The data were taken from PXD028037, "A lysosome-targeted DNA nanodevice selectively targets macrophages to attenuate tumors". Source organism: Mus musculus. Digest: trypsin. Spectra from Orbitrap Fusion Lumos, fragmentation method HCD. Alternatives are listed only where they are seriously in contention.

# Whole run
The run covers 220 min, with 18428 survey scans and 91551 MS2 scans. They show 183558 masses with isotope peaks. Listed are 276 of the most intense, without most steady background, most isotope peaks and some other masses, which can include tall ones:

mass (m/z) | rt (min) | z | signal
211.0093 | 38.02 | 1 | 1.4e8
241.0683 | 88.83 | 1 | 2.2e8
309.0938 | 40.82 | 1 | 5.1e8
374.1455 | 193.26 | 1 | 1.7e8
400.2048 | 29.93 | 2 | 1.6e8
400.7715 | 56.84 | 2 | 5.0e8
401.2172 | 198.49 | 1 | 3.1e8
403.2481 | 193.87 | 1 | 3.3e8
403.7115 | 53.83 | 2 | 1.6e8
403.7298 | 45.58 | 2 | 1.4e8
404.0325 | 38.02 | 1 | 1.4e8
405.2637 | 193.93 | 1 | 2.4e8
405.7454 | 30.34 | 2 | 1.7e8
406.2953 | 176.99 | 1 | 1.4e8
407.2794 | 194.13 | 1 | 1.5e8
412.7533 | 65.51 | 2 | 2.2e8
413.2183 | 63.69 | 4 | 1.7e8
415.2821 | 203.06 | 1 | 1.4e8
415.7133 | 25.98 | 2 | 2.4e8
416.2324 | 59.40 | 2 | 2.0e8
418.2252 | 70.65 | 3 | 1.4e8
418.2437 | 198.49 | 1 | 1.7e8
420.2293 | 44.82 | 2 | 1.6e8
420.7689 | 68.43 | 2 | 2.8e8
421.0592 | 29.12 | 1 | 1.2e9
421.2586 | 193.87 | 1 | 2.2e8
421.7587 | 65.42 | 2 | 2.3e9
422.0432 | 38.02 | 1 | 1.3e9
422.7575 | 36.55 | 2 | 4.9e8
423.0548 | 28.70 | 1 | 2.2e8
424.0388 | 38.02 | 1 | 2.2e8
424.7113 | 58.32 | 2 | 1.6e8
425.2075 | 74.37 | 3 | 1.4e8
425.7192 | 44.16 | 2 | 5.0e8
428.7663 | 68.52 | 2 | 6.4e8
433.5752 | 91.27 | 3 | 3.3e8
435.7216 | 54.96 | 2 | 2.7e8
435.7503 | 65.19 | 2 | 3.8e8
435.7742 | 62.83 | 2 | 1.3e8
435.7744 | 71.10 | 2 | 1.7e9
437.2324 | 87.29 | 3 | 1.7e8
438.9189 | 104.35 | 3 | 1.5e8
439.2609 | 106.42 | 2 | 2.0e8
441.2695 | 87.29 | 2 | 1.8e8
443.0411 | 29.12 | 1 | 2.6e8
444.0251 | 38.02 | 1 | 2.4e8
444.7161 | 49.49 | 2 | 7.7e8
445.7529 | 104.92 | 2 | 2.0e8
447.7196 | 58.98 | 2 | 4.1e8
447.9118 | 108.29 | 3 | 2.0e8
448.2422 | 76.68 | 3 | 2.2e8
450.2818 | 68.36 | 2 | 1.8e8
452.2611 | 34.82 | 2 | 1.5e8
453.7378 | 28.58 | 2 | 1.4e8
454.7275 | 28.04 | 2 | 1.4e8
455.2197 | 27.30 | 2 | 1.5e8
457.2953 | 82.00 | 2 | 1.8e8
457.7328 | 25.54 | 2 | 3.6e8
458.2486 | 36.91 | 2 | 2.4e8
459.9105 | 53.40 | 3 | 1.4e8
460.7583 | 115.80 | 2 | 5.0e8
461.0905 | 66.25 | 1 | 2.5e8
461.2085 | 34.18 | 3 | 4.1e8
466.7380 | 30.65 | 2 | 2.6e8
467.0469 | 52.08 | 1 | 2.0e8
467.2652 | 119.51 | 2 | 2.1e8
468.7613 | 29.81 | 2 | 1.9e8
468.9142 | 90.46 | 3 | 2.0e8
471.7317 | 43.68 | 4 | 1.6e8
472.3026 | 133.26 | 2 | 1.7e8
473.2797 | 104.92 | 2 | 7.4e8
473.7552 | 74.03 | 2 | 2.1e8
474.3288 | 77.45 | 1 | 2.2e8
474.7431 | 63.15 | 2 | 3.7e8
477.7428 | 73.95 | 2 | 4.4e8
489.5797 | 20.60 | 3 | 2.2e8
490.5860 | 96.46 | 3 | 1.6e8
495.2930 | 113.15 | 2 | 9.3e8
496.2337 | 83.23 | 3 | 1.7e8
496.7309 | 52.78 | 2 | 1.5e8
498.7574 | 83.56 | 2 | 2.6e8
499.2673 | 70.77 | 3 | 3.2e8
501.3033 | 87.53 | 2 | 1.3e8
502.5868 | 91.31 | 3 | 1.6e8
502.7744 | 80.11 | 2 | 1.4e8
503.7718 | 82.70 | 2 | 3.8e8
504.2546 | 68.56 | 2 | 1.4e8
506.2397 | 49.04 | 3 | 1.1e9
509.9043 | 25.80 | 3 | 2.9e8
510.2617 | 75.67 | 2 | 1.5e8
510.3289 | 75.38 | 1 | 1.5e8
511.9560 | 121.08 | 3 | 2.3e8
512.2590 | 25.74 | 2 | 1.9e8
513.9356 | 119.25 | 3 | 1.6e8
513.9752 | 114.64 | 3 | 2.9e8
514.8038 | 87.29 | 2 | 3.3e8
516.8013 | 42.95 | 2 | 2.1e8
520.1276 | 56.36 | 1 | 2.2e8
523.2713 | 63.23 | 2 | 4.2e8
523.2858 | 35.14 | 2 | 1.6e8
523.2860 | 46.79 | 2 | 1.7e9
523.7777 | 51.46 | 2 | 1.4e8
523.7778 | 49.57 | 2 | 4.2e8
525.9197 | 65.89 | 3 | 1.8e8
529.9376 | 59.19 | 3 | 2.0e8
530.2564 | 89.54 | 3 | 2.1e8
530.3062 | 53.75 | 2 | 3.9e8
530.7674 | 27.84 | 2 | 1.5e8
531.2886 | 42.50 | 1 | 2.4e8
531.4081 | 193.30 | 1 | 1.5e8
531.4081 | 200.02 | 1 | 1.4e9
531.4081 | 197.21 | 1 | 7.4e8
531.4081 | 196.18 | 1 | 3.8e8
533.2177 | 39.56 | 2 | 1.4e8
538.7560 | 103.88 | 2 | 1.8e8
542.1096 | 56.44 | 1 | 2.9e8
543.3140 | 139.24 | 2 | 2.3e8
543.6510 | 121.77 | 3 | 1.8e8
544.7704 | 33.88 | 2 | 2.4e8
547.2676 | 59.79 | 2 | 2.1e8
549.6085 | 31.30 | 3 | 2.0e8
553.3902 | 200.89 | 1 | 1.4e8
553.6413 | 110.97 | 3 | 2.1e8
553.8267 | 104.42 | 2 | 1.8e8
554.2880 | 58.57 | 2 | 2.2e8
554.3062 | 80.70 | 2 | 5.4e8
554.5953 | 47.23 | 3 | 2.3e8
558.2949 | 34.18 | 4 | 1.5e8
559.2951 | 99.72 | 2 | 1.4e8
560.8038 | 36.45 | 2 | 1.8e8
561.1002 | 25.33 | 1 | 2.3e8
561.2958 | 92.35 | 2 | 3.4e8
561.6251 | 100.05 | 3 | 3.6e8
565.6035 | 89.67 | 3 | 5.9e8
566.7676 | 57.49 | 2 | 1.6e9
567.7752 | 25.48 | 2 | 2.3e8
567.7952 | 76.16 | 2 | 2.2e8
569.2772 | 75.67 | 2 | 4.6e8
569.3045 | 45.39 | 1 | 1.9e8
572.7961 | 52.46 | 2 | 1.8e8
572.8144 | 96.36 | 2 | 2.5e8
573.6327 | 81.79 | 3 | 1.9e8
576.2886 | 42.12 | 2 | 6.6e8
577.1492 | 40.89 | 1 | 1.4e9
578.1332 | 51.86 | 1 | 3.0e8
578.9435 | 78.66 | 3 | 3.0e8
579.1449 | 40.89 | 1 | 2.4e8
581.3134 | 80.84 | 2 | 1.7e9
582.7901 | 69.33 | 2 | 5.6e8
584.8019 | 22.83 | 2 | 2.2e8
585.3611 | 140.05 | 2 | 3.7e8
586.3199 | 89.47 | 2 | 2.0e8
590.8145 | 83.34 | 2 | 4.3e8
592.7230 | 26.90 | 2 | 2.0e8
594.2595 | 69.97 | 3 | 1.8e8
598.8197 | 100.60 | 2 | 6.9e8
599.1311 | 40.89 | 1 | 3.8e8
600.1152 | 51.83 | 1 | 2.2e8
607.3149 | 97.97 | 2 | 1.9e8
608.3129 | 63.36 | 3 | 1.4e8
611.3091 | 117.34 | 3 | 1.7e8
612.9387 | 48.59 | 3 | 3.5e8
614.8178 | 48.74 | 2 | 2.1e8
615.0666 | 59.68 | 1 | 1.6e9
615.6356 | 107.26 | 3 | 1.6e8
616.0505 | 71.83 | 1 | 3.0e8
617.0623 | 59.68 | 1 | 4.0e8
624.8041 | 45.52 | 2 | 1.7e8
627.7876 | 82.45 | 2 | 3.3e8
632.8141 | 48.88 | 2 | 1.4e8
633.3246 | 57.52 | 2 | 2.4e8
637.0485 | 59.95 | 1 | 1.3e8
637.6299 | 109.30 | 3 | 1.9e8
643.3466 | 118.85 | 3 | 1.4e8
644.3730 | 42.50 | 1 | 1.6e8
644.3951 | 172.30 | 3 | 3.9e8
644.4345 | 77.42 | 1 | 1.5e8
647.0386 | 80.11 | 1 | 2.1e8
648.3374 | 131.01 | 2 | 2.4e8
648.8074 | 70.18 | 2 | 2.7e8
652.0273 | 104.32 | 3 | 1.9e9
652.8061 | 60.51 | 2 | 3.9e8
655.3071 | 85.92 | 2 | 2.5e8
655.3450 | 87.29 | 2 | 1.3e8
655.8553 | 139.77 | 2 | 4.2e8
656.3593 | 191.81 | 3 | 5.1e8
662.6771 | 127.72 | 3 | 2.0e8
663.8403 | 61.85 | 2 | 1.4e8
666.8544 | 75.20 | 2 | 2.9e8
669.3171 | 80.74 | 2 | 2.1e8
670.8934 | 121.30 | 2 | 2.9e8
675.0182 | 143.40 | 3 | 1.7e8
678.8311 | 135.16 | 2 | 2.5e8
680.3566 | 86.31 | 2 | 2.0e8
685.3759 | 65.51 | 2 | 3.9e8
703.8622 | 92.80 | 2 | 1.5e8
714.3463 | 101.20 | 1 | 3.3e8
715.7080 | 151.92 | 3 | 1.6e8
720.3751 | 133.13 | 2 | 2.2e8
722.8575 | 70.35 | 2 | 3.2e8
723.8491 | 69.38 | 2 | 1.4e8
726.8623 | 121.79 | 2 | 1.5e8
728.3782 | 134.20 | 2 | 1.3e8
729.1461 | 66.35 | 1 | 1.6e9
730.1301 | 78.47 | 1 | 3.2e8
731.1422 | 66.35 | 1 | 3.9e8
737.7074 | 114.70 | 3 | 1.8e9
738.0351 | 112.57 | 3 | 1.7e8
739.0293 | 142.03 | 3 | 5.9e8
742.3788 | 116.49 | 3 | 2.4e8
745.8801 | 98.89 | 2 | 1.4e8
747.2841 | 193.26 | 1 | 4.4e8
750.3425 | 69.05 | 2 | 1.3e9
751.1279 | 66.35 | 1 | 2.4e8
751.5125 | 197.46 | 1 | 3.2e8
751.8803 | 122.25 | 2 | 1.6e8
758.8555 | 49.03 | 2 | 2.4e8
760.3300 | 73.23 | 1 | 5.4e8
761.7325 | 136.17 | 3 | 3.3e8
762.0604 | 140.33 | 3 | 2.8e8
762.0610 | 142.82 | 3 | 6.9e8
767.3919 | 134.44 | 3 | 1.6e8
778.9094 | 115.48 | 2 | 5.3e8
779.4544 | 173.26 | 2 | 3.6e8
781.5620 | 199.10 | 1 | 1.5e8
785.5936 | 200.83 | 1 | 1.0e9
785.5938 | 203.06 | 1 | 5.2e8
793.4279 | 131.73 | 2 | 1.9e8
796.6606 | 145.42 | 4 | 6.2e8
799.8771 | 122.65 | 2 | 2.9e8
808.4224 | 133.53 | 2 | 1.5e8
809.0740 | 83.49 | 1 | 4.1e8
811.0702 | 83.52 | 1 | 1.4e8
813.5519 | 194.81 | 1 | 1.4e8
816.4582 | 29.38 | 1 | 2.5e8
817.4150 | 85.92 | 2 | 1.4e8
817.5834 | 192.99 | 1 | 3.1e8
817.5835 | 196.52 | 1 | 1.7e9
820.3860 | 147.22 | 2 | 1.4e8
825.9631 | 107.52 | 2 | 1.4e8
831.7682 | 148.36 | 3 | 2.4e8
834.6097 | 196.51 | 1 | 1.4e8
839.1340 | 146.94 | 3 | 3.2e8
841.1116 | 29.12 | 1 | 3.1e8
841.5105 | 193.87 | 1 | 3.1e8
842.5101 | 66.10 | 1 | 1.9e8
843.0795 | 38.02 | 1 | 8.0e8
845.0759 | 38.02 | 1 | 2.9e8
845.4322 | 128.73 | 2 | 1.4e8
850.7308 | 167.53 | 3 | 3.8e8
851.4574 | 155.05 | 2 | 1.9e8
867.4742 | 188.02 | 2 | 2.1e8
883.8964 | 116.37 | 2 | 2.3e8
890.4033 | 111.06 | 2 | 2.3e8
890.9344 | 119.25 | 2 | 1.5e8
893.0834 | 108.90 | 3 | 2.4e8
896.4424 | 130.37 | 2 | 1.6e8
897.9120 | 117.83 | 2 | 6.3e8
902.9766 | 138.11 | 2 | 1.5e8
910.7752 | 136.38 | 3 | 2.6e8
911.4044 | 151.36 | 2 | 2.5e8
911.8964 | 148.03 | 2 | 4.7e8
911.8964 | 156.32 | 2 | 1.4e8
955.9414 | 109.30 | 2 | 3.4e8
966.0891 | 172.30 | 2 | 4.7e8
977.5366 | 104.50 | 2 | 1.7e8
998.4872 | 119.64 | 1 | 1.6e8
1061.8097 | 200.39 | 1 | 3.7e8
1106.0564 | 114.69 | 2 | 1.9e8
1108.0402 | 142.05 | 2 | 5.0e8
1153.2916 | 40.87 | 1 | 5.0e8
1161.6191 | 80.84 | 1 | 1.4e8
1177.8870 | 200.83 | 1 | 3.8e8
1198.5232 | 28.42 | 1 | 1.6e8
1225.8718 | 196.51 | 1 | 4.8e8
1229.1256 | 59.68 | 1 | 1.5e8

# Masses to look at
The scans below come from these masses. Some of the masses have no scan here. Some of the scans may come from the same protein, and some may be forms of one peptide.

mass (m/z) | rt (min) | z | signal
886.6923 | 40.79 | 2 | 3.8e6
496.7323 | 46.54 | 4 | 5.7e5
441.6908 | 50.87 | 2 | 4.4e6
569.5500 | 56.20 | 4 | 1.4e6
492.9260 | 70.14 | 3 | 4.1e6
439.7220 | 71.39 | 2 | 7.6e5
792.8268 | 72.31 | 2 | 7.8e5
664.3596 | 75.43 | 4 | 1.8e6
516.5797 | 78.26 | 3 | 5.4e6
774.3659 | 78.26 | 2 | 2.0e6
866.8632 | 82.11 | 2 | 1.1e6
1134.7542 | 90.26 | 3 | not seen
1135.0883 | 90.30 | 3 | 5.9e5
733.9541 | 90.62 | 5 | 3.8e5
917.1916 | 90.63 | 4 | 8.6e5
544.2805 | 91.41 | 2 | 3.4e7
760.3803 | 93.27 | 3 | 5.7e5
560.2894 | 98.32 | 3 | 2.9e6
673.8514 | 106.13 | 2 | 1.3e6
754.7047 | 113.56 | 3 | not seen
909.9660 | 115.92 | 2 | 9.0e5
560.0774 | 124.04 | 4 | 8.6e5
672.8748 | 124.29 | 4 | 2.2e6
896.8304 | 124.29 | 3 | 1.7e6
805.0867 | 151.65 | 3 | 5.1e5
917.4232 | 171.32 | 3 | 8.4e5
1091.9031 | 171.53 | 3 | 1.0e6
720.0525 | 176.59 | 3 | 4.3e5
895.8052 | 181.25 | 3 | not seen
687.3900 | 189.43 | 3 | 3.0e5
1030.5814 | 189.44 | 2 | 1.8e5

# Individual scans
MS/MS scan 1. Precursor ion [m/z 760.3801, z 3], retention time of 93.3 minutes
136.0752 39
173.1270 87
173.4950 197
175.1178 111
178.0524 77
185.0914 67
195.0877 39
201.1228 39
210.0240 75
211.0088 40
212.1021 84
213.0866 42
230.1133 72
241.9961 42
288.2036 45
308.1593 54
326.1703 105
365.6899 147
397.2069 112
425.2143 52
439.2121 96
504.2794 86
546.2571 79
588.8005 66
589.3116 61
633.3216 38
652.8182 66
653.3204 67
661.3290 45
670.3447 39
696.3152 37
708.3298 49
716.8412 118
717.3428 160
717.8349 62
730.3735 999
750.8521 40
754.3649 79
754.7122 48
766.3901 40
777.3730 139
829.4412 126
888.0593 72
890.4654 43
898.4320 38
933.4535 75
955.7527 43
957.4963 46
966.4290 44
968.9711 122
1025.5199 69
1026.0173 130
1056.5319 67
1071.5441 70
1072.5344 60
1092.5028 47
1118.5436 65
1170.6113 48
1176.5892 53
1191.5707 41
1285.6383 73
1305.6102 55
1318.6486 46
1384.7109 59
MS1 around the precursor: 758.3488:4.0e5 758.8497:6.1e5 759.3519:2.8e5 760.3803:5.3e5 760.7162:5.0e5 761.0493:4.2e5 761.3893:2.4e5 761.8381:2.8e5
Candidate: QTLAATDGHVDVNQVPETLDR
Probability: 0.99
Protein: Microtubule-actin cross-linking factor 1, isoforms 1/2/3/4 (Macf1, Q9QXZ0)
Assigned peaks: [(175.12, "y1"), (195.09, "internal GH"), (212.10, "b2-H2O"), (213.09, "b2-NH3"), (230.11, "b2"), (308.16, "y5-H2O²⁺"), (326.17, "b3-NH3"), (365.69, "y6²⁺"), (397.21, "b4-NH3"), (439.21, "b9-H2O²⁺"), (504.28, "y4"), (546.26, "b11-H2O²⁺"), (633.32, "y5"), (652.82, "b13-H2O²⁺"), (653.32, "b13-H2O²⁺+i"), (716.84, "b14-H2O²⁺"), (717.34, "b14-NH3²⁺"), (730.37, "y6"), (754.71, "parent-NH3³⁺"), (829.44, "y7"), (933.45, "y17²⁺"), (957.50, "y8"), (968.97, "y18²⁺"), (1025.52, "y19²⁺"), (1026.02, "y19²⁺+i"), (1071.54, "y9"), (1092.50, "b11-NH3"), (1170.61, "y10"), (1191.57, "b12-NH3"), (1285.64, "y11"), (1305.61, "b13-NH3"), (1384.71, "y12")]

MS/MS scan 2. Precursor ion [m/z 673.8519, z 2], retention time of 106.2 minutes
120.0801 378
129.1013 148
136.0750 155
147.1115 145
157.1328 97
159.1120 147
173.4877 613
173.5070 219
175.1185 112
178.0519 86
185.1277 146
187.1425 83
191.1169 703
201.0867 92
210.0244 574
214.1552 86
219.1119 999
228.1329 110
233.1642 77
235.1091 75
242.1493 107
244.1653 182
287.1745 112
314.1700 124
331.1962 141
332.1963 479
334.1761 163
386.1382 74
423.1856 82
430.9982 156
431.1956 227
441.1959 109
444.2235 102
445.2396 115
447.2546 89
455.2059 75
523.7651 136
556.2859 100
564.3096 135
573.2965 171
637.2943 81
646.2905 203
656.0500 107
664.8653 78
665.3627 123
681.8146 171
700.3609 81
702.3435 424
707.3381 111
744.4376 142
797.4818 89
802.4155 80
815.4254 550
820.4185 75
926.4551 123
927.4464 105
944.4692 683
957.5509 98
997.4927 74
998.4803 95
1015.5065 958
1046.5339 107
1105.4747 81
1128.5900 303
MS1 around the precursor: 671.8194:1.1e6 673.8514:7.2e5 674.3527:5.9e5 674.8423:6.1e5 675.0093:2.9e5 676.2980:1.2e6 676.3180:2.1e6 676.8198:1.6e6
Candidate: AFLAELEQNSPK
Probability: 0.99
Protein: Microtubule-actin cross-linking factor 1, isoforms 1/2/3/4 (Macf1, Q9QXZ0)
Assigned peaks: [(120.08, "F immonium"), (129.10, "y1-H2O"), (147.11, "y1"), (157.13, "internal LA-CO"), (185.13, "internal LA"), (191.12, "a2"), (201.09, "internal AE"), (219.11, "b2"), (244.17, "y2"), (314.17, "y3-NH3"), (331.20, "y3"), (332.20, "b3"), (445.24, "y4"), (556.29, "y10-NH3²⁺"), (573.30, "y5"), (702.34, "y6"), (815.43, "y7"), (926.46, "y8-H2O"), (927.45, "y8-NH3"), (944.47, "y8"), (997.49, "y9-H2O"), (998.48, "b9-H2O"), (1015.51, "y9"), (1128.59, "y10")]

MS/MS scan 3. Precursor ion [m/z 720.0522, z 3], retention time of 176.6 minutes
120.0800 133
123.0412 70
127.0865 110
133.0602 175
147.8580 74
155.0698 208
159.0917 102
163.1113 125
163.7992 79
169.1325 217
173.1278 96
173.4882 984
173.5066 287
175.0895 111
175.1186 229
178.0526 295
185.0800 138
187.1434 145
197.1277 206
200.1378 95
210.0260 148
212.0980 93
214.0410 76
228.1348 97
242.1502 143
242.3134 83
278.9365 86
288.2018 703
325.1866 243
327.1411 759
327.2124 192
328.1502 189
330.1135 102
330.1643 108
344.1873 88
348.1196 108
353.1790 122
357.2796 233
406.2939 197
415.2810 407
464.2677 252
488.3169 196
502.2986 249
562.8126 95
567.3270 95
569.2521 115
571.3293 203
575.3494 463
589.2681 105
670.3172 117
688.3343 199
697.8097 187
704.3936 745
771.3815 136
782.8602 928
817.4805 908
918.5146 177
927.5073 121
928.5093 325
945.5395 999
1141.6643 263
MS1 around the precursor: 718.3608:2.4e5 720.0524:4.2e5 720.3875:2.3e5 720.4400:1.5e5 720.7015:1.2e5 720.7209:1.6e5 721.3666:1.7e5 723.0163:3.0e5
Candidate: MSELQVTLDPVQLESSLLR
Probability: 0.99
Protein: Microtubule-actin cross-linking factor 1, isoforms 1/2/3/4 (Macf1, Q9QXZ0)
Assigned peaks: [(169.13, "internal PV-CO"), (175.12, "y1"), (197.13, "internal PV"), (200.14, "internal QV-CO"), (228.13, "internal QV"), (242.15, "internal LQ"), (288.20, "y2"), (325.19, "internal PVQ"), (330.11, "b3-H2O"), (330.16, "internal SEL"), (344.19, "y6-NH3²⁺"), (348.12, "b3"), (464.27, "y8-H2O²⁺"), (488.32, "y4"), (562.81, "y10-NH3²⁺"), (571.33, "y10²⁺"), (575.35, "y5"), (589.27, "b5"), (670.32, "b6-H2O"), (688.33, "b6"), (704.39, "y6"), (771.38, "b7-H2O"), (817.48, "y7"), (927.51, "y8-H2O"), (928.51, "y8-NH3"), (945.54, "y8"), (1141.66, "y10")]

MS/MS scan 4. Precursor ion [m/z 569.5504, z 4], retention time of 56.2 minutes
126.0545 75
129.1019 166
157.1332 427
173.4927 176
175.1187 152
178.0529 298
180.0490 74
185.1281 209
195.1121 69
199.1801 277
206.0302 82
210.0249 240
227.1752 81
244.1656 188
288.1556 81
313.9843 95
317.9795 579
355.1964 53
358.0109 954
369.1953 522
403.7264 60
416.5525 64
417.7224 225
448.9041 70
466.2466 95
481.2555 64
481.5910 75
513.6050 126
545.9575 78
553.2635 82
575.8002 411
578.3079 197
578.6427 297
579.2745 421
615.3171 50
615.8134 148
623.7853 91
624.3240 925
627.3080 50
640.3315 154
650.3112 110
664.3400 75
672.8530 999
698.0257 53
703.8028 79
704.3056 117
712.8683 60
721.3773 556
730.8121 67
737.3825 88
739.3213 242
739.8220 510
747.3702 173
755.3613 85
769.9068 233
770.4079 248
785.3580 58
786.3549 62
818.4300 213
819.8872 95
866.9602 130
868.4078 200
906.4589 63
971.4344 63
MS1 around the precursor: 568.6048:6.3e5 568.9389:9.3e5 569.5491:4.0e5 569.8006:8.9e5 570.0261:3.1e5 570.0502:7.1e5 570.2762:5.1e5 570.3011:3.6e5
Candidate: ALDDKPPPPPPPVGNRPSMHR
Probability: 0.99
Protein: WAS/WASL-interacting protein family member 1 (Wipf1, Q8K1I7)
Assigned peaks: [(157.13, "a2"), (175.12, "y1"), (185.13, "b2"), (195.11, "internal PP"), (369.20, "b7²⁺"), (416.55, "y11³⁺"), (417.72, "b8²⁺"), (448.90, "y12³⁺"), (466.25, "b9²⁺"), (481.26, "y13³⁺"), (481.59, "y13³⁺+i"), (513.61, "y14³⁺"), (545.96, "y15³⁺"), (575.80, "y10²⁺"), (578.31, "y16³⁺"), (578.64, "y16³⁺+i"), (615.32, "y11-H2O²⁺"), (615.81, "y11-NH3²⁺"), (624.32, "y11²⁺"), (627.31, "y5"), (640.33, "b6"), (664.34, "y12-NH3²⁺"), (672.85, "y12²⁺"), (712.87, "y13-NH3²⁺"), (721.38, "y13²⁺"), (737.38, "b7"), (769.91, "y14²⁺"), (770.41, "y14²⁺+i"), (818.43, "y15²⁺"), (866.96, "y16²⁺")]

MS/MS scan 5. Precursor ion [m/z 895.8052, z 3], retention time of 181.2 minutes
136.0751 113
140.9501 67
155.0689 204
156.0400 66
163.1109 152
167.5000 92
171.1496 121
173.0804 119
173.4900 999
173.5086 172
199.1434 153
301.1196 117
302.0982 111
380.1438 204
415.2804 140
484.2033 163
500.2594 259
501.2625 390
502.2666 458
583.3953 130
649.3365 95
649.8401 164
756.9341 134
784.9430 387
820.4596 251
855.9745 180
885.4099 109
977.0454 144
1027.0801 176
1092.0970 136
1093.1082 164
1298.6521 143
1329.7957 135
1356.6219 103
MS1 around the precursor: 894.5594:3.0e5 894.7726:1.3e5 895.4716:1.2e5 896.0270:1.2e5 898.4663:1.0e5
Candidate: N(+0.98)GESIMVELAAGPFENAEKLPVVIR isolated at M+1
Probability: 0.90
Protein: Signal peptide peptidase-like 2A (Sppl2a, Q9JJF9)
Assigned peaks: [(302.10, "b3"), (484.20, "b5-H2O"), (583.40, "y5"), (784.94, "y14²⁺"), (820.46, "y15²⁺"), (855.97, "y16²⁺"), (977.05, "y18²⁺"), (1092.10, "y20²⁺")]

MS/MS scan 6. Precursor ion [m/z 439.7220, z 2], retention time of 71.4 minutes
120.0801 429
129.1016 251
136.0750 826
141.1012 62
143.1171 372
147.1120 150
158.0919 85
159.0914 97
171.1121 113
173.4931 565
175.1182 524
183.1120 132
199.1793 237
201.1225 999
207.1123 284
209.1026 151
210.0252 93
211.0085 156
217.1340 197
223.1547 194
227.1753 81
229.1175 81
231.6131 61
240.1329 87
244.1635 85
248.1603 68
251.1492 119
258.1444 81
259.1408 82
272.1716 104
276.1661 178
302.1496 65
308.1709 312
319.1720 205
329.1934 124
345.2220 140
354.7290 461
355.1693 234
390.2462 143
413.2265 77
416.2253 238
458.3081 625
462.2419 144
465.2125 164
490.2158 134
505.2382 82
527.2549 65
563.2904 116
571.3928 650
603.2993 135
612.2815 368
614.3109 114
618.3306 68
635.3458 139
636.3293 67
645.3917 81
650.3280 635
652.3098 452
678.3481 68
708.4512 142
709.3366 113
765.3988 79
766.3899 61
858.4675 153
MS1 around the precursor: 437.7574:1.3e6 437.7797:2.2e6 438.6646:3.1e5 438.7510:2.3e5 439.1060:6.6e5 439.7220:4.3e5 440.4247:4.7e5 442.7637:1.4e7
Candidate: DLSTWTR
Probability: 0.98
Protein: Beta-2-syntrophin (Sntb2, Q61235)
Assigned peaks: [(158.09, "y1-NH3"), (159.09, "W immonium"), (175.12, "y1"), (201.12, "a2"), (229.12, "b2"), (259.14, "y2-NH3"), (276.17, "y2"), (462.24, "y3"), (563.29, "y4"), (650.33, "y5")]

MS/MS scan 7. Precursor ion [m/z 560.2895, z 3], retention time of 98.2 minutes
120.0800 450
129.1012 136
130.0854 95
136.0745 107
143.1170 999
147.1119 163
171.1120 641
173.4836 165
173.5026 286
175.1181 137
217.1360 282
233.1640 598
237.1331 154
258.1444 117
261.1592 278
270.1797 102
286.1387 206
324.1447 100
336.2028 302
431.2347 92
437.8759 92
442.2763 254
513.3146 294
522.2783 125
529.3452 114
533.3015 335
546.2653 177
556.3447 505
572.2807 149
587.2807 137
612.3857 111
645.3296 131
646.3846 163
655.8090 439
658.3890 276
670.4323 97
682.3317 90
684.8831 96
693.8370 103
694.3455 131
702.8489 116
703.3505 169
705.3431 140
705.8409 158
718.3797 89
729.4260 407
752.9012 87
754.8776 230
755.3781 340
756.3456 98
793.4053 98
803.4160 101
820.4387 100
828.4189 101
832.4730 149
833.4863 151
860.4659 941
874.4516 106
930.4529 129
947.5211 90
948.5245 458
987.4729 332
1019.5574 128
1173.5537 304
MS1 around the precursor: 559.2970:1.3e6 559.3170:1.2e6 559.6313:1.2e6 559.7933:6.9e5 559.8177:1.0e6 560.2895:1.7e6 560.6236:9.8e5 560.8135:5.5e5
Candidate: AVVVHWGPC(+57.02)HFLEK
Probability: 0.99
Protein: Signal peptide peptidase-like 2A (Sppl2a, Q9JJF9)
Assigned peaks: [(120.08, "F immonium"), (129.10, "y1-H2O"), (130.09, "y1-NH3"), (143.12, "a2"), (147.11, "y1"), (171.11, "b2"), (258.14, "y2-H2O"), (270.18, "b3"), (336.20, "internal VVH"), (572.28, "b10²⁺"), (587.28, "y9²⁺"), (655.81, "y10²⁺"), (705.34, "y11²⁺"), (705.84, "y11²⁺+i"), (754.88, "y12²⁺"), (755.38, "y12²⁺+i"), (930.45, "y7"), (987.47, "y8"), (1173.55, "y9")]
Likely also present: ATIRPWGTFVDQQR, 3+, precursor 558.96. Ions: y1 175.12, y3 431.23, b4 442.28, y4 546.27, y5 645.33

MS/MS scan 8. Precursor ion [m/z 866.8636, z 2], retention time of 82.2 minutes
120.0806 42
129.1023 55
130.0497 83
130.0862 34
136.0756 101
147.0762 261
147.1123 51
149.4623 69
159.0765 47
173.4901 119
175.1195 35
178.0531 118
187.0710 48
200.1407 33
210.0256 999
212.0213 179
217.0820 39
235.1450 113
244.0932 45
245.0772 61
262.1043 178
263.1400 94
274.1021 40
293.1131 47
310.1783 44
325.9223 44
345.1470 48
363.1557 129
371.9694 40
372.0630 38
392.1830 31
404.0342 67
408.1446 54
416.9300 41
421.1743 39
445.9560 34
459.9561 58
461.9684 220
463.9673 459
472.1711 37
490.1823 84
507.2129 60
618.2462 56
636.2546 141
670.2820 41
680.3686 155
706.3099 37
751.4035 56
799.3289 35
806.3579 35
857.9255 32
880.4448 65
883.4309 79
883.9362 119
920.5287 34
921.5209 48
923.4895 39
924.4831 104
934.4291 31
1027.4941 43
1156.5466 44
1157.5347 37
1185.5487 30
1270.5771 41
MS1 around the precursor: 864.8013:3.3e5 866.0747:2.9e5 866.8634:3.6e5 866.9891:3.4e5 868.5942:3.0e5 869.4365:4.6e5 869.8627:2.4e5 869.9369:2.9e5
Candidate: YVEDYEQGLSGETDQ
Probability: 0.99
Protein: a variant or close relative of P2X purinoceptor 4 (P2rx4, Q9JJX6)
Assigned peaks: [(130.05, "y1-NH3"), (136.08, "Y immonium"), (147.08, "y1"), (235.15, "a2"), (244.09, "y2-H2O"), (245.08, "y2-NH3"), (262.10, "y2"), (263.14, "b2"), (345.15, "y3-H2O"), (363.16, "y3"), (392.18, "b3"), (408.14, "internal EDY"), (421.17, "internal YEQ"), (507.21, "b4"), (618.25, "y6-H2O"), (636.25, "y6"), (670.28, "b5"), (799.33, "b6"), (806.36, "y8"), (934.43, "y9")]

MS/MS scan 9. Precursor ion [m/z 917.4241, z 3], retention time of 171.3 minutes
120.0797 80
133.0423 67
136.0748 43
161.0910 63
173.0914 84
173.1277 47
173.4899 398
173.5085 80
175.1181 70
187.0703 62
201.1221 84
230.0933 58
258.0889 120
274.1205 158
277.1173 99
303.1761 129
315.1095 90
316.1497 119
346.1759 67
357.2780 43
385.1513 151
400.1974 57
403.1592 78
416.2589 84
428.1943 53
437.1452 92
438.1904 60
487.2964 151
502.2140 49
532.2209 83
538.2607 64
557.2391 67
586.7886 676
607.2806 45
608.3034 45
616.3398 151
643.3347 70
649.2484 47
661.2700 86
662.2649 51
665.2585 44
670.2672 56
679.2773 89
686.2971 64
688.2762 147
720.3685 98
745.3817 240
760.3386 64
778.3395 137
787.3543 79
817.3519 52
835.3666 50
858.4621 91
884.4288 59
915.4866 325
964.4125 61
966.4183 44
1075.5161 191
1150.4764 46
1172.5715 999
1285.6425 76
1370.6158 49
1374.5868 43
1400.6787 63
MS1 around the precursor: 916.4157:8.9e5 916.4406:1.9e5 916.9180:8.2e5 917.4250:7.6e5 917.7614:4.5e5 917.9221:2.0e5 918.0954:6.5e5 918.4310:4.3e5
Candidate: ELC(+57.02)FEVGEGESLDLPC(+57.02)GLEEAIQR
Probability: 0.99
Protein: Peptidyl-prolyl cis-trans isomerase FKBP4 (Fkbp4, P30416)
Assigned peaks: [(120.08, "F immonium"), (133.04, "C(cam) immonium"), (173.13, "internal SL-CO"), (175.12, "y1"), (187.07, "internal GE"), (201.12, "internal SL"), (230.09, "internal PC(+57.02)-CO"), (258.09, "internal PC(+57.02)"), (274.12, "internal LC(+57.02)"), (277.12, "internal FE"), (303.18, "y2"), (315.11, "internal PC(+57.02)G"), (316.15, "internal SLD"), (385.15, "b3-H2O"), (403.16, "b3"), (416.26, "y3"), (428.19, "internal LPC(+57.02)G"), (437.15, "internal C(+57.02)FE"), (487.30, "y4"), (532.22, "b4-H2O"), (538.26, "y9²⁺"), (557.24, "internal PC(+57.02)GLE"), (586.79, "y10²⁺"), (616.34, "y5"), (643.33, "y11²⁺"), (661.27, "b5-H2O"), (679.28, "b5"), (745.38, "y6"), (760.34, "b6-H2O"), (778.34, "b6"), (817.35, "b7-H2O"), (835.37, "b7"), (858.46, "y7"), (915.49, "y8"), (964.41, "b8"), (1075.52, "y9"), (1150.48, "b10"), (1172.57, "y10"), (1285.64, "y11"), (1400.68, "y12")]

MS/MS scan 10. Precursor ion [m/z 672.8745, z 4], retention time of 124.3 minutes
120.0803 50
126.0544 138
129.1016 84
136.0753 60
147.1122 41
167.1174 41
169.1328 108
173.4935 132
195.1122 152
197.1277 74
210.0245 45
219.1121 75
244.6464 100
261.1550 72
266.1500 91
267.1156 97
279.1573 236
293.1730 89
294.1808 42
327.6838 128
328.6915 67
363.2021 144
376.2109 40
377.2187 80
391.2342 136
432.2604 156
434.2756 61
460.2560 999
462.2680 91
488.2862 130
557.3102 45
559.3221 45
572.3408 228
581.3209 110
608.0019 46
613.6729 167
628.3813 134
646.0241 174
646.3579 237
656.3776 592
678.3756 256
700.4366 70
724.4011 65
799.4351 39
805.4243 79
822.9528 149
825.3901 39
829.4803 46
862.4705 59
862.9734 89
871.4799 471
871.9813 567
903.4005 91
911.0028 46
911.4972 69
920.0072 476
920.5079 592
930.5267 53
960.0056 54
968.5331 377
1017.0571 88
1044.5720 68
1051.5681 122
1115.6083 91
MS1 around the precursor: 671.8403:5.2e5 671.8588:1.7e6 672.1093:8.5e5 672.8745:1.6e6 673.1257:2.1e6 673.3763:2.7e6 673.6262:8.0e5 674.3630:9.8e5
Candidate: PVPPPPAPPPPPTFALANTEKPTLNK
Probability: 0.99
Protein: WAS/WASL-interacting protein family member 1 (Wipf1, Q8K1I7)
Assigned peaks: [(120.08, "F immonium"), (129.10, "y1-H2O"), (147.11, "y1"), (167.12, "internal PP-CO"), (169.13, "a2"), (195.11, "internal PP"), (197.13, "b2"), (219.11, "internal FA"), (261.16, "y2"), (266.15, "internal PPA"), (294.18, "b3"), (363.20, "internal PPPA"), (391.23, "b4"), (460.26, "internal PPPPA"), (488.29, "b5"), (557.31, "internal PPPPAP"), (572.34, "y5"), (581.32, "y16³⁺"), (613.67, "y17³⁺"), (628.38, "a7"), (646.02, "y18³⁺"), (646.36, "y18³⁺+i"), (656.38, "b7"), (678.38, "y19³⁺"), (700.44, "y6"), (822.95, "y15²⁺"), (829.48, "y7"), (862.47, "y16-H2O²⁺"), (862.97, "y16-NH3²⁺"), (871.48, "y16²⁺"), (871.98, "y16²⁺+i"), (911.00, "y17-H2O²⁺"), (911.50, "y17-NH3²⁺"), (920.01, "y17²⁺"), (920.51, "y17²⁺+i"), (930.53, "y8"), (968.53, "y18²⁺"), (1017.06, "y19²⁺"), (1115.61, "y10")]

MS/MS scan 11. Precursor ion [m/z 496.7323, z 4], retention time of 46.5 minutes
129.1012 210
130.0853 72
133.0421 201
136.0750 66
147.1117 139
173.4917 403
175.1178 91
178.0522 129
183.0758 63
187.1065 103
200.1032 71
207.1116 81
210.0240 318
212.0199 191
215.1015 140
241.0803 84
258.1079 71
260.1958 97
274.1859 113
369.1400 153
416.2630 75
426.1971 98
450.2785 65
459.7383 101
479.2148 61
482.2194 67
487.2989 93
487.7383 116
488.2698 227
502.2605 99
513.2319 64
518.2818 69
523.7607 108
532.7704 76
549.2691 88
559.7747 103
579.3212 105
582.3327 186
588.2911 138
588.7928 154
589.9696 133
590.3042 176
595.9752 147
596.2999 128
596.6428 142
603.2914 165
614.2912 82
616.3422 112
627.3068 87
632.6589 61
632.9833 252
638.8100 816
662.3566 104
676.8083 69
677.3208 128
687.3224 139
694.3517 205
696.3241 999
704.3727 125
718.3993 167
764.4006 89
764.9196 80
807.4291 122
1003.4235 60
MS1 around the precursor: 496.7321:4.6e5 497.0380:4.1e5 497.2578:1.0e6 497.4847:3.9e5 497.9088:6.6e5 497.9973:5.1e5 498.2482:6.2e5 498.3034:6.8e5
Candidate: EKDASTC(+57.02)QEQLDEFRK
Probability: 0.90
Protein: Microtubule-actin cross-linking factor 1, isoforms 1/2/3/4 (Macf1, Q9QXZ0)
Assigned peaks: [(129.10, "y1-H2O"), (130.09, "y1-NH3"), (133.04, "C(cam) immonium"), (147.11, "y1"), (426.20, "b4-H2O"), (450.28, "y3"), (459.74, "y7-NH3²⁺"), (513.23, "b5-H2O"), (523.76, "y8-H2O²⁺"), (532.77, "y8²⁺"), (579.32, "y4"), (676.81, "y10²⁺"), (677.32, "y5-NH3"), (694.35, "y5"), (807.43, "y6")]

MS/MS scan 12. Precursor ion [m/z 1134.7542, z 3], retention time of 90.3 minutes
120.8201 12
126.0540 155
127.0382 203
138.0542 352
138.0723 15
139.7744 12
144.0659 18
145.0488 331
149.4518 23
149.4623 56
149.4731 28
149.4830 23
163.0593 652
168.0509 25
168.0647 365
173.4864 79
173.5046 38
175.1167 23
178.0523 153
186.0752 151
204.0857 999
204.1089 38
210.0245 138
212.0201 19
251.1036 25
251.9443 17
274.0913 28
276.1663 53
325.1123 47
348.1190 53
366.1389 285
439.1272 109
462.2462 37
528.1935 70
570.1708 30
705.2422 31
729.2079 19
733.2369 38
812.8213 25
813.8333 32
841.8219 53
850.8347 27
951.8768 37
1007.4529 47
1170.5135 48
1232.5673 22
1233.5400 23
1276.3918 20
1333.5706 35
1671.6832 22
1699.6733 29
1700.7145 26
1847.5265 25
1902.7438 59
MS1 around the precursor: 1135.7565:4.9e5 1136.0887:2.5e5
Candidate: DYC(+57.02)MYYNNN(+1702.58)WTR
Probability: 0.90
Protein: Signal peptide peptidase-like 2A (Sppl2a, Q9JJF9)
Assigned peaks: [(138.05, "HexNAc fragment"), (144.07, "HexNAc fragment"), (168.06, "HexNAc-2H2O"), (175.12, "y1"), (186.08, "HexNAc-H2O"), (204.09, "HexNAc"), (251.10, "a2"), (276.17, "y2"), (366.14, "HexHexNAc"), (439.13, "b3"), (462.25, "y3"), (528.19, "Hex2HexNAc"), (570.17, "b4"), (733.24, "b5"), (951.88, "Y1²⁺"), (1699.67, "Y0"), (1902.74, "Y1")]

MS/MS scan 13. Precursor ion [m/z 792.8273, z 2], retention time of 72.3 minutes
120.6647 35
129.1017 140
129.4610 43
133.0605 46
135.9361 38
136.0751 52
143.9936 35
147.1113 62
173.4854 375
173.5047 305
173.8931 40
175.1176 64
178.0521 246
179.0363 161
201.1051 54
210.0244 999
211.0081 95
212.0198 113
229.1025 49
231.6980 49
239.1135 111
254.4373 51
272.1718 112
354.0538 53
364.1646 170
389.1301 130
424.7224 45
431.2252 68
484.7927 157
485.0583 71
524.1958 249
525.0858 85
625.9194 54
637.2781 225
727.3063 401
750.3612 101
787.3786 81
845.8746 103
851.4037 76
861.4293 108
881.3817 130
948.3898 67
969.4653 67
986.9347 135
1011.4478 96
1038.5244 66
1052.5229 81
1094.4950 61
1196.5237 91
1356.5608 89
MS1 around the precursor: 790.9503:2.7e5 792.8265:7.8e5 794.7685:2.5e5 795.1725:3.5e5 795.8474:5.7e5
Candidate: MPC(+57.02)GQC(+57.02)TILC(+57.02)C(+57.02)GK
Probability: 0.99
Protein: Signal peptide peptidase-like 2A (Sppl2a, Q9JJF9)
Assigned peaks: [(129.10, "y1-H2O"), (147.11, "y1"), (201.11, "a2"), (229.10, "b2"), (364.16, "y3"), (389.13, "b3"), (524.20, "y4"), (637.28, "y5"), (727.31, "y12²⁺"), (750.36, "y6"), (851.40, "y7"), (948.39, "b8"), (1011.45, "y8"), (1196.52, "y10"), (1356.56, "y11")]

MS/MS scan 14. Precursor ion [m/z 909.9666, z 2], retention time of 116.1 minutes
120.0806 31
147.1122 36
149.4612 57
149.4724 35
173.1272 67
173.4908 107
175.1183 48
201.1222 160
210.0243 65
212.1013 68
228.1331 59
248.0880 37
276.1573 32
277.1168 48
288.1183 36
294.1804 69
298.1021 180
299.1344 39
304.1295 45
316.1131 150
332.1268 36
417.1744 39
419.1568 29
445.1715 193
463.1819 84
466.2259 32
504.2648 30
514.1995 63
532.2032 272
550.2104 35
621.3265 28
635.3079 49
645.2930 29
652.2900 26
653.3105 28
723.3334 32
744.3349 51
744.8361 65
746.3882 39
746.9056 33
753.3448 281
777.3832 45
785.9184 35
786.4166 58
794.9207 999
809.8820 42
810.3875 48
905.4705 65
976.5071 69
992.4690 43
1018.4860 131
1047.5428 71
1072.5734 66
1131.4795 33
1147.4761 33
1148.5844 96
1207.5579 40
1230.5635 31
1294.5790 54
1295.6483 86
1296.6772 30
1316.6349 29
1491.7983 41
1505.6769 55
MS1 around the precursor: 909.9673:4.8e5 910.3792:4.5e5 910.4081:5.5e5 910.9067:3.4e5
Candidate: TEPPVFTAASSNSELIR
Probability: 0.99
Protein: Deubiquitinating protein VCPIP1 (Vcpip1, Q8CDG3)
Assigned peaks: [(120.08, "F immonium"), (175.12, "y1"), (294.18, "internal PPV"), (746.39, "y14²⁺"), (785.92, "y15-H2O²⁺"), (786.42, "y15-NH3²⁺"), (794.92, "y15²⁺"), (905.47, "y8"), (976.51, "y9"), (1047.54, "y10"), (1148.58, "y11"), (1295.65, "y12"), (1491.80, "y14")]
Likely also present: SLLPNSSQDELMEVEK, 2+, precursor 909.94. Ions: y1 147.11, b2 201.12, y2 276.16, y4 504.26, y5 635.31, y10 1207.56, y11 1294.58, y13 1505.68

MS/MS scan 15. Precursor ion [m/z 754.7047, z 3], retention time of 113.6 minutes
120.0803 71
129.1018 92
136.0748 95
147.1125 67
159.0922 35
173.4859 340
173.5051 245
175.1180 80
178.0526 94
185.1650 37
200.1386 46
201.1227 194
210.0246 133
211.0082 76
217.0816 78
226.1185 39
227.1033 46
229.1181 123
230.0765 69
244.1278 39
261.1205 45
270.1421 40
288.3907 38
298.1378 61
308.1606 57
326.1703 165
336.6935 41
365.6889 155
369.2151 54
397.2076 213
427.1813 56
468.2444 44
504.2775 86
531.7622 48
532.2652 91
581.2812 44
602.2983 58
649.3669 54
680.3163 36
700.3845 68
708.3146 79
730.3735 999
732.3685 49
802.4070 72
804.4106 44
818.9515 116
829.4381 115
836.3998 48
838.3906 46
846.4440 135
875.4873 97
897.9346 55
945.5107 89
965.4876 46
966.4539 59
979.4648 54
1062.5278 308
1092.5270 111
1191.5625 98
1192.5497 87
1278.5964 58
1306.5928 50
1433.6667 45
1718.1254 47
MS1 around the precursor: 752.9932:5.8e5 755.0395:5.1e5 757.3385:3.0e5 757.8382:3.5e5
Compared with scan 1, the neutral mass is about 17.03 Da lighter. Shared peaks include scan 1's y1, y4, y6, y6²⁺ and y7.
Candidate: (-17.03)-QTLAATDGHVDVNQVPETLDR
Probability: 0.90
Protein: Microtubule-actin cross-linking factor 1, isoforms 1/2/3/4 (Macf1, Q9QXZ0)
Assigned peaks: [(175.12, "y1"), (244.13, "y4-NH3²⁺"), (308.16, "b3-H2O"), (326.17, "b3"), (365.69, "y6²⁺"), (369.22, "a4"), (397.21, "b4"), (468.24, "b5"), (504.28, "y4"), (730.37, "y6"), (829.44, "y7"), (897.93, "y16²⁺"), (1191.56, "b12"), (1433.67, "b14")]

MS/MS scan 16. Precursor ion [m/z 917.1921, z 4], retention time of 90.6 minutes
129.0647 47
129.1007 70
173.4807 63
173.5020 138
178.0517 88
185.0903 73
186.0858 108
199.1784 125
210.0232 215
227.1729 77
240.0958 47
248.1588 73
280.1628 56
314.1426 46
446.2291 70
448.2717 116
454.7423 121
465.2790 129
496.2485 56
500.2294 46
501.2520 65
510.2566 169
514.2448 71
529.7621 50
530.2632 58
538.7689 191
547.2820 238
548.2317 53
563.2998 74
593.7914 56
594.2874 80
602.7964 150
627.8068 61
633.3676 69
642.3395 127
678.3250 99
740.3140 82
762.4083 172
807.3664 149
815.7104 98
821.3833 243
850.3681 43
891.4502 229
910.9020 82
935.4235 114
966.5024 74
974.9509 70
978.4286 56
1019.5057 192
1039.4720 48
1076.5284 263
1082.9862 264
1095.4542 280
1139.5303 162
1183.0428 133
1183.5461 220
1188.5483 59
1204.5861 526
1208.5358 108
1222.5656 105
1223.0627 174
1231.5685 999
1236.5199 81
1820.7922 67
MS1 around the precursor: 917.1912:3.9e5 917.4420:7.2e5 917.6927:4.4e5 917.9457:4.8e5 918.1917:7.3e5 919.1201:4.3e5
Candidate: LLTHPAEEQGQPSLSEKPQVC(+57.02)QLC(+57.02)QEDDSLTK
Probability: 0.99
Protein: Isoform 2 of Protein RUFY3 (Rufy3, Q9D394-2) (or a close relative)
Assigned peaks: [(129.10, "y1-H2O"), (185.09, "internal PS"), (186.09, "internal QG"), (199.18, "a2"), (227.17, "b2"), (248.16, "y2"), (314.14, "internal QGQ"), (446.23, "b8²⁺"), (448.27, "y4"), (465.28, "b4"), (501.25, "b9-H2O²⁺"), (510.26, "b9²⁺"), (514.24, "internal PSLSE"), (529.76, "b10-H2O²⁺"), (530.26, "b10-H2O²⁺+i"), (538.77, "b10²⁺"), (548.23, "y9²⁺"), (563.30, "y5"), (593.79, "b11-H2O²⁺"), (594.29, "b11-NH3²⁺"), (602.80, "b11²⁺"), (633.37, "b6"), (642.34, "internal PSLSEK"), (678.33, "y6"), (762.41, "b7"), (807.37, "y7"), (821.38, "y21³⁺"), (891.45, "b8"), (910.90, "y15²⁺"), (935.42, "y8"), (974.95, "y16²⁺"), (1019.51, "b9"), (1039.47, "y17²⁺"), (1076.53, "b10"), (1082.99, "y18²⁺"), (1095.45, "y9"), (1139.53, "y19²⁺"), (1183.04, "y20²⁺"), (1183.55, "y20²⁺+i"), (1204.59, "b11"), (1208.54, "y10"), (1222.57, "y21-H2O²⁺"), (1223.06, "y21-NH3²⁺"), (1231.57, "y21²⁺"), (1820.79, "y15")]

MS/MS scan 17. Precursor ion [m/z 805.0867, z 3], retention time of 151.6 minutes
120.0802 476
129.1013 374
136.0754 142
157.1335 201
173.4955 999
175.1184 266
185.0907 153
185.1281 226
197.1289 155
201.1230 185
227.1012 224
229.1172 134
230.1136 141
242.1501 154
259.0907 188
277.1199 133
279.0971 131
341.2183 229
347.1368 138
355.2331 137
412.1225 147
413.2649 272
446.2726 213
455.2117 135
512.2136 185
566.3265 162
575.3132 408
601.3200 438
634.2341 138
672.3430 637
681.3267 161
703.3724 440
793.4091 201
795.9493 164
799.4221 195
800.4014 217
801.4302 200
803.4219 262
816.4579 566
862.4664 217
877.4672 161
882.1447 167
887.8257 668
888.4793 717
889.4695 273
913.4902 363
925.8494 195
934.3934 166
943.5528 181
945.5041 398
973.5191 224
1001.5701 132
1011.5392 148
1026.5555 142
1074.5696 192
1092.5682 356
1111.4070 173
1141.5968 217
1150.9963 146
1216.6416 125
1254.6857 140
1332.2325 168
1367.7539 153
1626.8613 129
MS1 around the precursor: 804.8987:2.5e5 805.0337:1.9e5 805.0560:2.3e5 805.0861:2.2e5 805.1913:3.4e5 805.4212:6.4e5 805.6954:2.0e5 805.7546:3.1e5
Candidate: QSMVTLKPSTTFFELQESIAR
Probability: 0.90
Protein: Deubiquitinating protein VCPIP1 (Vcpip1, Q8CDG3)
Assigned peaks: [(120.08, "F immonium"), (175.12, "y1"), (347.14, "b3"), (446.27, "y4"), (575.31, "y5"), (681.33, "internal PSTTFF"), (703.37, "y6"), (799.42, "parent-NH3³⁺"), (816.46, "y7"), (877.47, "y15²⁺"), (945.50, "y8"), (1074.57, "y9-H2O"), (1092.57, "y9")]

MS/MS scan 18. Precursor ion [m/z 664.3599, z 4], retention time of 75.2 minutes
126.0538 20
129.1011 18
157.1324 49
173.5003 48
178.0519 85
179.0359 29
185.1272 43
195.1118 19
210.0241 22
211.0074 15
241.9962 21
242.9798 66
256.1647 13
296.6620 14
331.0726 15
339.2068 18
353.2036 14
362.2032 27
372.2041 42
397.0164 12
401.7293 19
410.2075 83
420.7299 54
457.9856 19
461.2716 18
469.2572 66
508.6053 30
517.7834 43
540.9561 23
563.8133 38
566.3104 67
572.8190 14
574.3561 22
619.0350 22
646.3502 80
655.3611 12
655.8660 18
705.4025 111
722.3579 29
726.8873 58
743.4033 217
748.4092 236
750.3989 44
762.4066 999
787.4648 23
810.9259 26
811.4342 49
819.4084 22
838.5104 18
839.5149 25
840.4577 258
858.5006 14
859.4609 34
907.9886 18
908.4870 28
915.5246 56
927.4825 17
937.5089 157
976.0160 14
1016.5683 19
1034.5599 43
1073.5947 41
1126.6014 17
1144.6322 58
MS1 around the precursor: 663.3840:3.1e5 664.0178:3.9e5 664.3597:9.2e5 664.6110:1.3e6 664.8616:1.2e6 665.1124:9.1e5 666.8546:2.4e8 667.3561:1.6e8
Candidate: SGPRPPLPPDRPGAGAPPPPPPSTSVR
Probability: 0.90
Protein: WAS/WASL-interacting protein family member 1 (Wipf1, Q8K1I7)
Assigned peaks: [(195.11, "internal PP"), (296.66, "b6²⁺"), (353.20, "b7²⁺"), (372.20, "y7²⁺"), (401.73, "b8²⁺"), (420.73, "y8²⁺"), (469.26, "y9²⁺"), (508.61, "b16³⁺"), (517.78, "y10²⁺"), (540.96, "b17³⁺"), (566.31, "y11²⁺"), (646.35, "y6"), (705.40, "b7"), (726.89, "b15²⁺"), (743.40, "y7"), (762.41, "b16²⁺"), (810.93, "b17²⁺"), (811.43, "b17²⁺+i"), (840.46, "y8"), (859.46, "b18²⁺"), (907.99, "b19²⁺"), (908.49, "b19²⁺+i"), (937.51, "y9"), (1034.56, "y10")]
Likely also present: AIAGTGANVIVTGGK, 2+, precursor 664.88. Ions: b2 185.13, b3 256.16, y4 362.20, y5 461.27, y6 574.36, y8 787.46, y9 858.50, y10 915.52, y11 1016.57, y12 1073.59, y13 1144.63

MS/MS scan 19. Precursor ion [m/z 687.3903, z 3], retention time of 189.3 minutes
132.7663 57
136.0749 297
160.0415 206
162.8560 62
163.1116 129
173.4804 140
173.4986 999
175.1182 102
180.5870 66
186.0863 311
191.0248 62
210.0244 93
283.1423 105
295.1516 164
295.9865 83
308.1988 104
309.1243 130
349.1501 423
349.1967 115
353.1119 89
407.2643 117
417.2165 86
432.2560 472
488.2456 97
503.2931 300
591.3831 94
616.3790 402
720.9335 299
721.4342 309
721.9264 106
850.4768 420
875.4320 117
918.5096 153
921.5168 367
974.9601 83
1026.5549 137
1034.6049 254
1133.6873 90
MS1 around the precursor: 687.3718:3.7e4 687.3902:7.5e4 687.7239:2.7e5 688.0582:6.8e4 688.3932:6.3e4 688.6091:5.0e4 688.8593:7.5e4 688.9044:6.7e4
Candidate: ANYLASPPLVIAYAIAGTVR
Probability: 0.99
Protein: Cytoplasmic aconitate hydratase (Aco1, P28271)
Assigned peaks: [(136.07, "Y immonium"), (175.12, "y1"), (186.09, "b2"), (308.20, "internal PPL"), (349.15, "b3"), (407.26, "internal PPLV"), (432.26, "y4"), (503.29, "y5"), (591.38, "internal PPLVIA"), (616.38, "y6"), (720.93, "y14²⁺"), (721.43, "y14²⁺+i"), (850.48, "y8"), (921.52, "y9"), (1026.55, "b10"), (1034.60, "y10"), (1133.69, "y11")]

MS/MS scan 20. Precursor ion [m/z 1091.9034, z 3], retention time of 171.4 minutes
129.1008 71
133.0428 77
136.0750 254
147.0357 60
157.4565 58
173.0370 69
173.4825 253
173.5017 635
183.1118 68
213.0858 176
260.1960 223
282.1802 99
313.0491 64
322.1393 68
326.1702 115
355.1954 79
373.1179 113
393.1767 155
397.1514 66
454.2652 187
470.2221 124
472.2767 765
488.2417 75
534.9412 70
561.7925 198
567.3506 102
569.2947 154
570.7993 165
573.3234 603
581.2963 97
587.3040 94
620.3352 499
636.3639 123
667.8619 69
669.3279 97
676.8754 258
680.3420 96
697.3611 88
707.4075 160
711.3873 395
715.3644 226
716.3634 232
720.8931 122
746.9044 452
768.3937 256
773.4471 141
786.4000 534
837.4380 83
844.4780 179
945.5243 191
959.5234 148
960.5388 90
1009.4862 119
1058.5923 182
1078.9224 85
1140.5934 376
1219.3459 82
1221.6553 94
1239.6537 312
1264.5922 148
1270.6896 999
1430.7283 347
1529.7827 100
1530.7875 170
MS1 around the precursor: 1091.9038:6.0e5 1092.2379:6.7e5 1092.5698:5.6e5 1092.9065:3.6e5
Candidate: VGTETVQAPGSLVISAYAVC(+57.02)PDITATVTPDLK
Probability: 0.99
Protein: Phosphoribosylformylglycinamidine synthase (Pfas, Q5SUR0)
Assigned peaks: [(129.10, "a2"), (133.04, "C(cam) immonium"), (136.08, "Y immonium"), (213.09, "internal PD"), (260.20, "y2"), (322.14, "internal SAY"), (326.17, "internal PDI"), (355.20, "internal PGSL"), (373.12, "internal C(+57.02)PD"), (393.18, "internal SAYA"), (454.27, "y4-H2O"), (470.22, "b5-H2O"), (472.28, "y4"), (488.24, "b5"), (567.35, "internal PGSLVI"), (569.29, "b6-H2O"), (573.32, "y5"), (587.30, "b6"), (697.36, "b7-H2O"), (715.36, "b7"), (768.39, "b8-H2O"), (773.45, "y7"), (786.40, "b8"), (844.48, "y8"), (945.52, "y9"), (1009.49, "b11-H2O"), (1058.59, "y10"), (1140.59, "b12"), (1221.66, "b13-H2O"), (1239.65, "b13"), (1270.69, "y12"), (1430.73, "y13"), (1529.78, "y14"), (1530.79, "y14+i")]

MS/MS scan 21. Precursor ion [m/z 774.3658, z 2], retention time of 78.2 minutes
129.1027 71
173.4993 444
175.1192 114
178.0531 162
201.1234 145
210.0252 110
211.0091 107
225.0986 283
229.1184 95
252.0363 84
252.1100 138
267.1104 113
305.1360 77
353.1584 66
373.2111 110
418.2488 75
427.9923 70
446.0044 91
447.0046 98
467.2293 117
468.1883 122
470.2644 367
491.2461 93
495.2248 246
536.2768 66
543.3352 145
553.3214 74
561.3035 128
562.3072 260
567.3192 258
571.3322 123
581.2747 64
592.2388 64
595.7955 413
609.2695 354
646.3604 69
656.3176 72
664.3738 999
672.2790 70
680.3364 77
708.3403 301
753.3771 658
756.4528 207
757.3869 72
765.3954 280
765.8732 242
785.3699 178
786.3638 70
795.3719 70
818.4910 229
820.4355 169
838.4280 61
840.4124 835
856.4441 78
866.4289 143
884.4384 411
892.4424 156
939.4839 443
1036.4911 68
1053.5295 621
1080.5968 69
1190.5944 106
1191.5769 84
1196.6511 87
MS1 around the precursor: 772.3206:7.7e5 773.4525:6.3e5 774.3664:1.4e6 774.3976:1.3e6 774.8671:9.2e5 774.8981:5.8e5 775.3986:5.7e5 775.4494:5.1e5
Candidate: DLEHNVSPGYNFR
Probability: 0.99
Protein: P2X purinoceptor 4 (P2rx4, Q9JJX6)
Assigned peaks: [(175.12, "y1"), (201.12, "a2"), (229.12, "b2"), (467.23, "a4"), (495.22, "b4"), (581.27, "a5"), (592.24, "b5-NH3"), (595.80, "y10²⁺"), (609.27, "b5"), (656.32, "y5"), (708.34, "b6"), (753.38, "y6"), (765.87, "parent-NH3²⁺"), (795.37, "b7"), (840.41, "y7"), (939.48, "y8"), (1036.49, "y9-NH3"), (1053.53, "y9"), (1190.59, "y10")]

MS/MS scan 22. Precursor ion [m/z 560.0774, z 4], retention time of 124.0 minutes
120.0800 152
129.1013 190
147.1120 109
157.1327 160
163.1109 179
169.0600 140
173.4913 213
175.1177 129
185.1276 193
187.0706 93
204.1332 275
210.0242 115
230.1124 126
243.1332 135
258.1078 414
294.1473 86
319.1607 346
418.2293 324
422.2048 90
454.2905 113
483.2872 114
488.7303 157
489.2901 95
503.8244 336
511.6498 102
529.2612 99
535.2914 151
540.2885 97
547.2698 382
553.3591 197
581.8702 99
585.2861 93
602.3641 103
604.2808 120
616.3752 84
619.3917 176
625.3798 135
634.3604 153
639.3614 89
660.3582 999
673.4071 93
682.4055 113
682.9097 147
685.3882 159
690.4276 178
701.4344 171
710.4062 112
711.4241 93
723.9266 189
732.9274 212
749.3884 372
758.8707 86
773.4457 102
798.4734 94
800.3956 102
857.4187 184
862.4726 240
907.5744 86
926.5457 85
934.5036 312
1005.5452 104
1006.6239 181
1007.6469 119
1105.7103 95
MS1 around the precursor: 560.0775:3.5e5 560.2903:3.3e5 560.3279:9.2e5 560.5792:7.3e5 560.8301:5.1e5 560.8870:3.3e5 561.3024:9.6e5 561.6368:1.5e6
Candidate: IKDRLPLAVVGSNTIIEVN(+0.98)GK
Probability: 0.99
Protein: Septin-7 (Septin7, O55131)
Assigned peaks: [(129.10, "y1-H2O"), (147.11, "y1"), (157.13, "internal LA-CO"), (185.13, "internal LA"), (204.13, "y2"), (243.13, "internal IE"), (319.16, "y3"), (418.23, "y4"), (454.29, "b8²⁺"), (503.82, "b9²⁺"), (529.26, "y5-H2O"), (547.27, "y5"), (553.36, "b10²⁺"), (581.87, "b11²⁺"), (616.38, "b12-H2O²⁺"), (625.38, "b12²⁺"), (660.36, "y6"), (673.41, "b13-H2O²⁺"), (682.41, "b13²⁺"), (682.91, "b13²⁺+i"), (723.93, "b14-H2O²⁺"), (732.93, "b14²⁺"), (773.45, "y7"), (907.57, "b8"), (1006.62, "b9"), (1105.71, "b10")]

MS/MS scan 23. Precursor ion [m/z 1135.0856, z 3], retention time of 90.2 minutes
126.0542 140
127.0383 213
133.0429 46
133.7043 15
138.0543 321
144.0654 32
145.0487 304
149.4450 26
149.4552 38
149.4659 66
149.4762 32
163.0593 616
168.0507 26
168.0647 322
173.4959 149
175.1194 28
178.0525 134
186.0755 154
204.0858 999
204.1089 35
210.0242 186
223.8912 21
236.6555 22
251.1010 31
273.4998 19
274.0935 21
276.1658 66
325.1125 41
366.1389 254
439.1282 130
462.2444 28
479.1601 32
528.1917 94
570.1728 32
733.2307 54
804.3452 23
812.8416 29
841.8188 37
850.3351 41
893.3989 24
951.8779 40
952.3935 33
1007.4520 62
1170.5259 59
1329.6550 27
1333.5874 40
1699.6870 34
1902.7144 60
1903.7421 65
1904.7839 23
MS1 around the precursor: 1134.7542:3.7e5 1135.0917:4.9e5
Candidate: DYC(+57.02)MYYNNN(+1702.58)WTR isolated at M+1
Probability: 0.90
Protein: Signal peptide peptidase-like 2A (Sppl2a, Q9JJF9)
Assigned peaks: [(133.04, "C(cam) immonium"), (138.05, "HexNAc fragment"), (144.07, "HexNAc fragment"), (168.06, "HexNAc-2H2O"), (175.12, "y1"), (186.08, "HexNAc-H2O"), (204.09, "HexNAc"), (251.10, "a2"), (276.17, "y2"), (366.14, "HexHexNAc"), (439.13, "b3"), (462.24, "y3"), (528.19, "Hex2HexNAc"), (570.17, "b4"), (733.23, "b5"), (850.34, "Y0²⁺"), (951.88, "Y1²⁺")]

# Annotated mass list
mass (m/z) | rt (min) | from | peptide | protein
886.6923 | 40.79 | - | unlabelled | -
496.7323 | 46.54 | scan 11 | EKDASTC(+57.02)QEQLDEFRK | Macf1
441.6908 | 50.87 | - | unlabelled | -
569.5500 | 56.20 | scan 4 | ALDDKPPPPPPPVGNRPSMHR | Wipf1
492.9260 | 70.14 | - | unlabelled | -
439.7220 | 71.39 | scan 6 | DLSTWTR | Sntb2
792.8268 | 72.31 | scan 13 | MPC(+57.02)GQC(+57.02)TILC(+57.02)C(+57.02)GK | Sppl2a
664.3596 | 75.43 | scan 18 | SGPRPPLPPDRPGAGAPPPPPPSTSVR | Wipf1
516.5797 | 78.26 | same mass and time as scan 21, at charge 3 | DLEHNVSPGYNFR | P2rx4
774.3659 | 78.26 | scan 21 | DLEHNVSPGYNFR | P2rx4
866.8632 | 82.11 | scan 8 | YVEDYEQGLSGETDQ | a variant or close relative of P2rx4
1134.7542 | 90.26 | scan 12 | DYC(+57.02)MYYNNN(+1702.58)WTR | Sppl2a
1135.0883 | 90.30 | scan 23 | DYC(+57.02)MYYNNN(+1702.58)WTR isolated at M+1 | Sppl2a
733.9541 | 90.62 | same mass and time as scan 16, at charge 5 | LLTHPAEEQGQPSLSEKPQVC(+57.02)QLC(+57.02)QEDDSLTK | Rufy3 (or a close relative)
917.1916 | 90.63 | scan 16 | LLTHPAEEQGQPSLSEKPQVC(+57.02)QLC(+57.02)QEDDSLTK | Rufy3 (or a close relative)
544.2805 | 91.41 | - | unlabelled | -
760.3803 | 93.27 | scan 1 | QTLAATDGHVDVNQVPETLDR | Macf1
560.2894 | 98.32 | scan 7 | AVVVHWGPC(+57.02)HFLEK | Sppl2a
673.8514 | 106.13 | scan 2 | AFLAELEQNSPK | Macf1
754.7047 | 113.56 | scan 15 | (-17.03)-QTLAATDGHVDVNQVPETLDR | Macf1
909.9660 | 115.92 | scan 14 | TEPPVFTAASSNSELIR | Vcpip1
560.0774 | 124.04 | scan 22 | IKDRLPLAVVGSNTIIEVN(+0.98)GK | Septin7
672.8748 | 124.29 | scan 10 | PVPPPPAPPPPPTFALANTEKPTLNK | Wipf1
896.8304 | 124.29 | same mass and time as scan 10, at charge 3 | PVPPPPAPPPPPTFALANTEKPTLNK | Wipf1
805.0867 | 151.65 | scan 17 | QSMVTLKPSTTFFELQESIAR | Vcpip1
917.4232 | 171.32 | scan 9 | ELC(+57.02)FEVGEGESLDLPC(+57.02)GLEEAIQR | Fkbp4
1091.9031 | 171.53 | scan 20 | VGTETVQAPGSLVISAYAVC(+57.02)PDITATVTPDLK | Pfas
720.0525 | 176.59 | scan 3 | MSELQVTLDPVQLESSLLR | Macf1
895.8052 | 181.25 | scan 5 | N(+0.98)GESIMVELAAGPFENAEKLPVVIR isolated at M+1 | Sppl2a
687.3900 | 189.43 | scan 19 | ANYLASPPLVIAYAIAGTVR | Aco1
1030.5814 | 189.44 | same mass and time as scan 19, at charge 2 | ANYLASPPLVIAYAIAGTVR | Aco1

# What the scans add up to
- Scans 1, 2, 3, 11 and 15: 4 peptides of Microtubule-actin cross-linking factor 1, isoforms 1/2/3/4 (Macf1, Q9QXZ0). These scans cover residues 3749-3769, 4281-4296, 4474-4485 and 4890-4908 of its 7354 residues.
- Scans 4, 10 and 18: 3 peptides of WAS/WASL-interacting protein family member 1 (Wipf1, Q8K1I7). These scans cover residues 2-27, 251-271 and 402-428 of its 493 residues.
- Scans 5, 7, 12, 13 and 23: 4 peptides of Signal peptide peptidase-like 2A (Sppl2a, Q9JJF9). These scans cover residues 43-54, 90-103, 275-287 and 368-392 of its 523 residues.
- Scans 8 and 21: 2 peptides of P2X purinoceptor 4 (P2rx4, Q9JJX6) or of its close relatives.
- Scans 14 and 17: 2 peptides of Deubiquitinating protein VCPIP1 (Vcpip1, Q8CDG3). These scans cover residues 785-805 and 1066-1082 of its 1220 residues.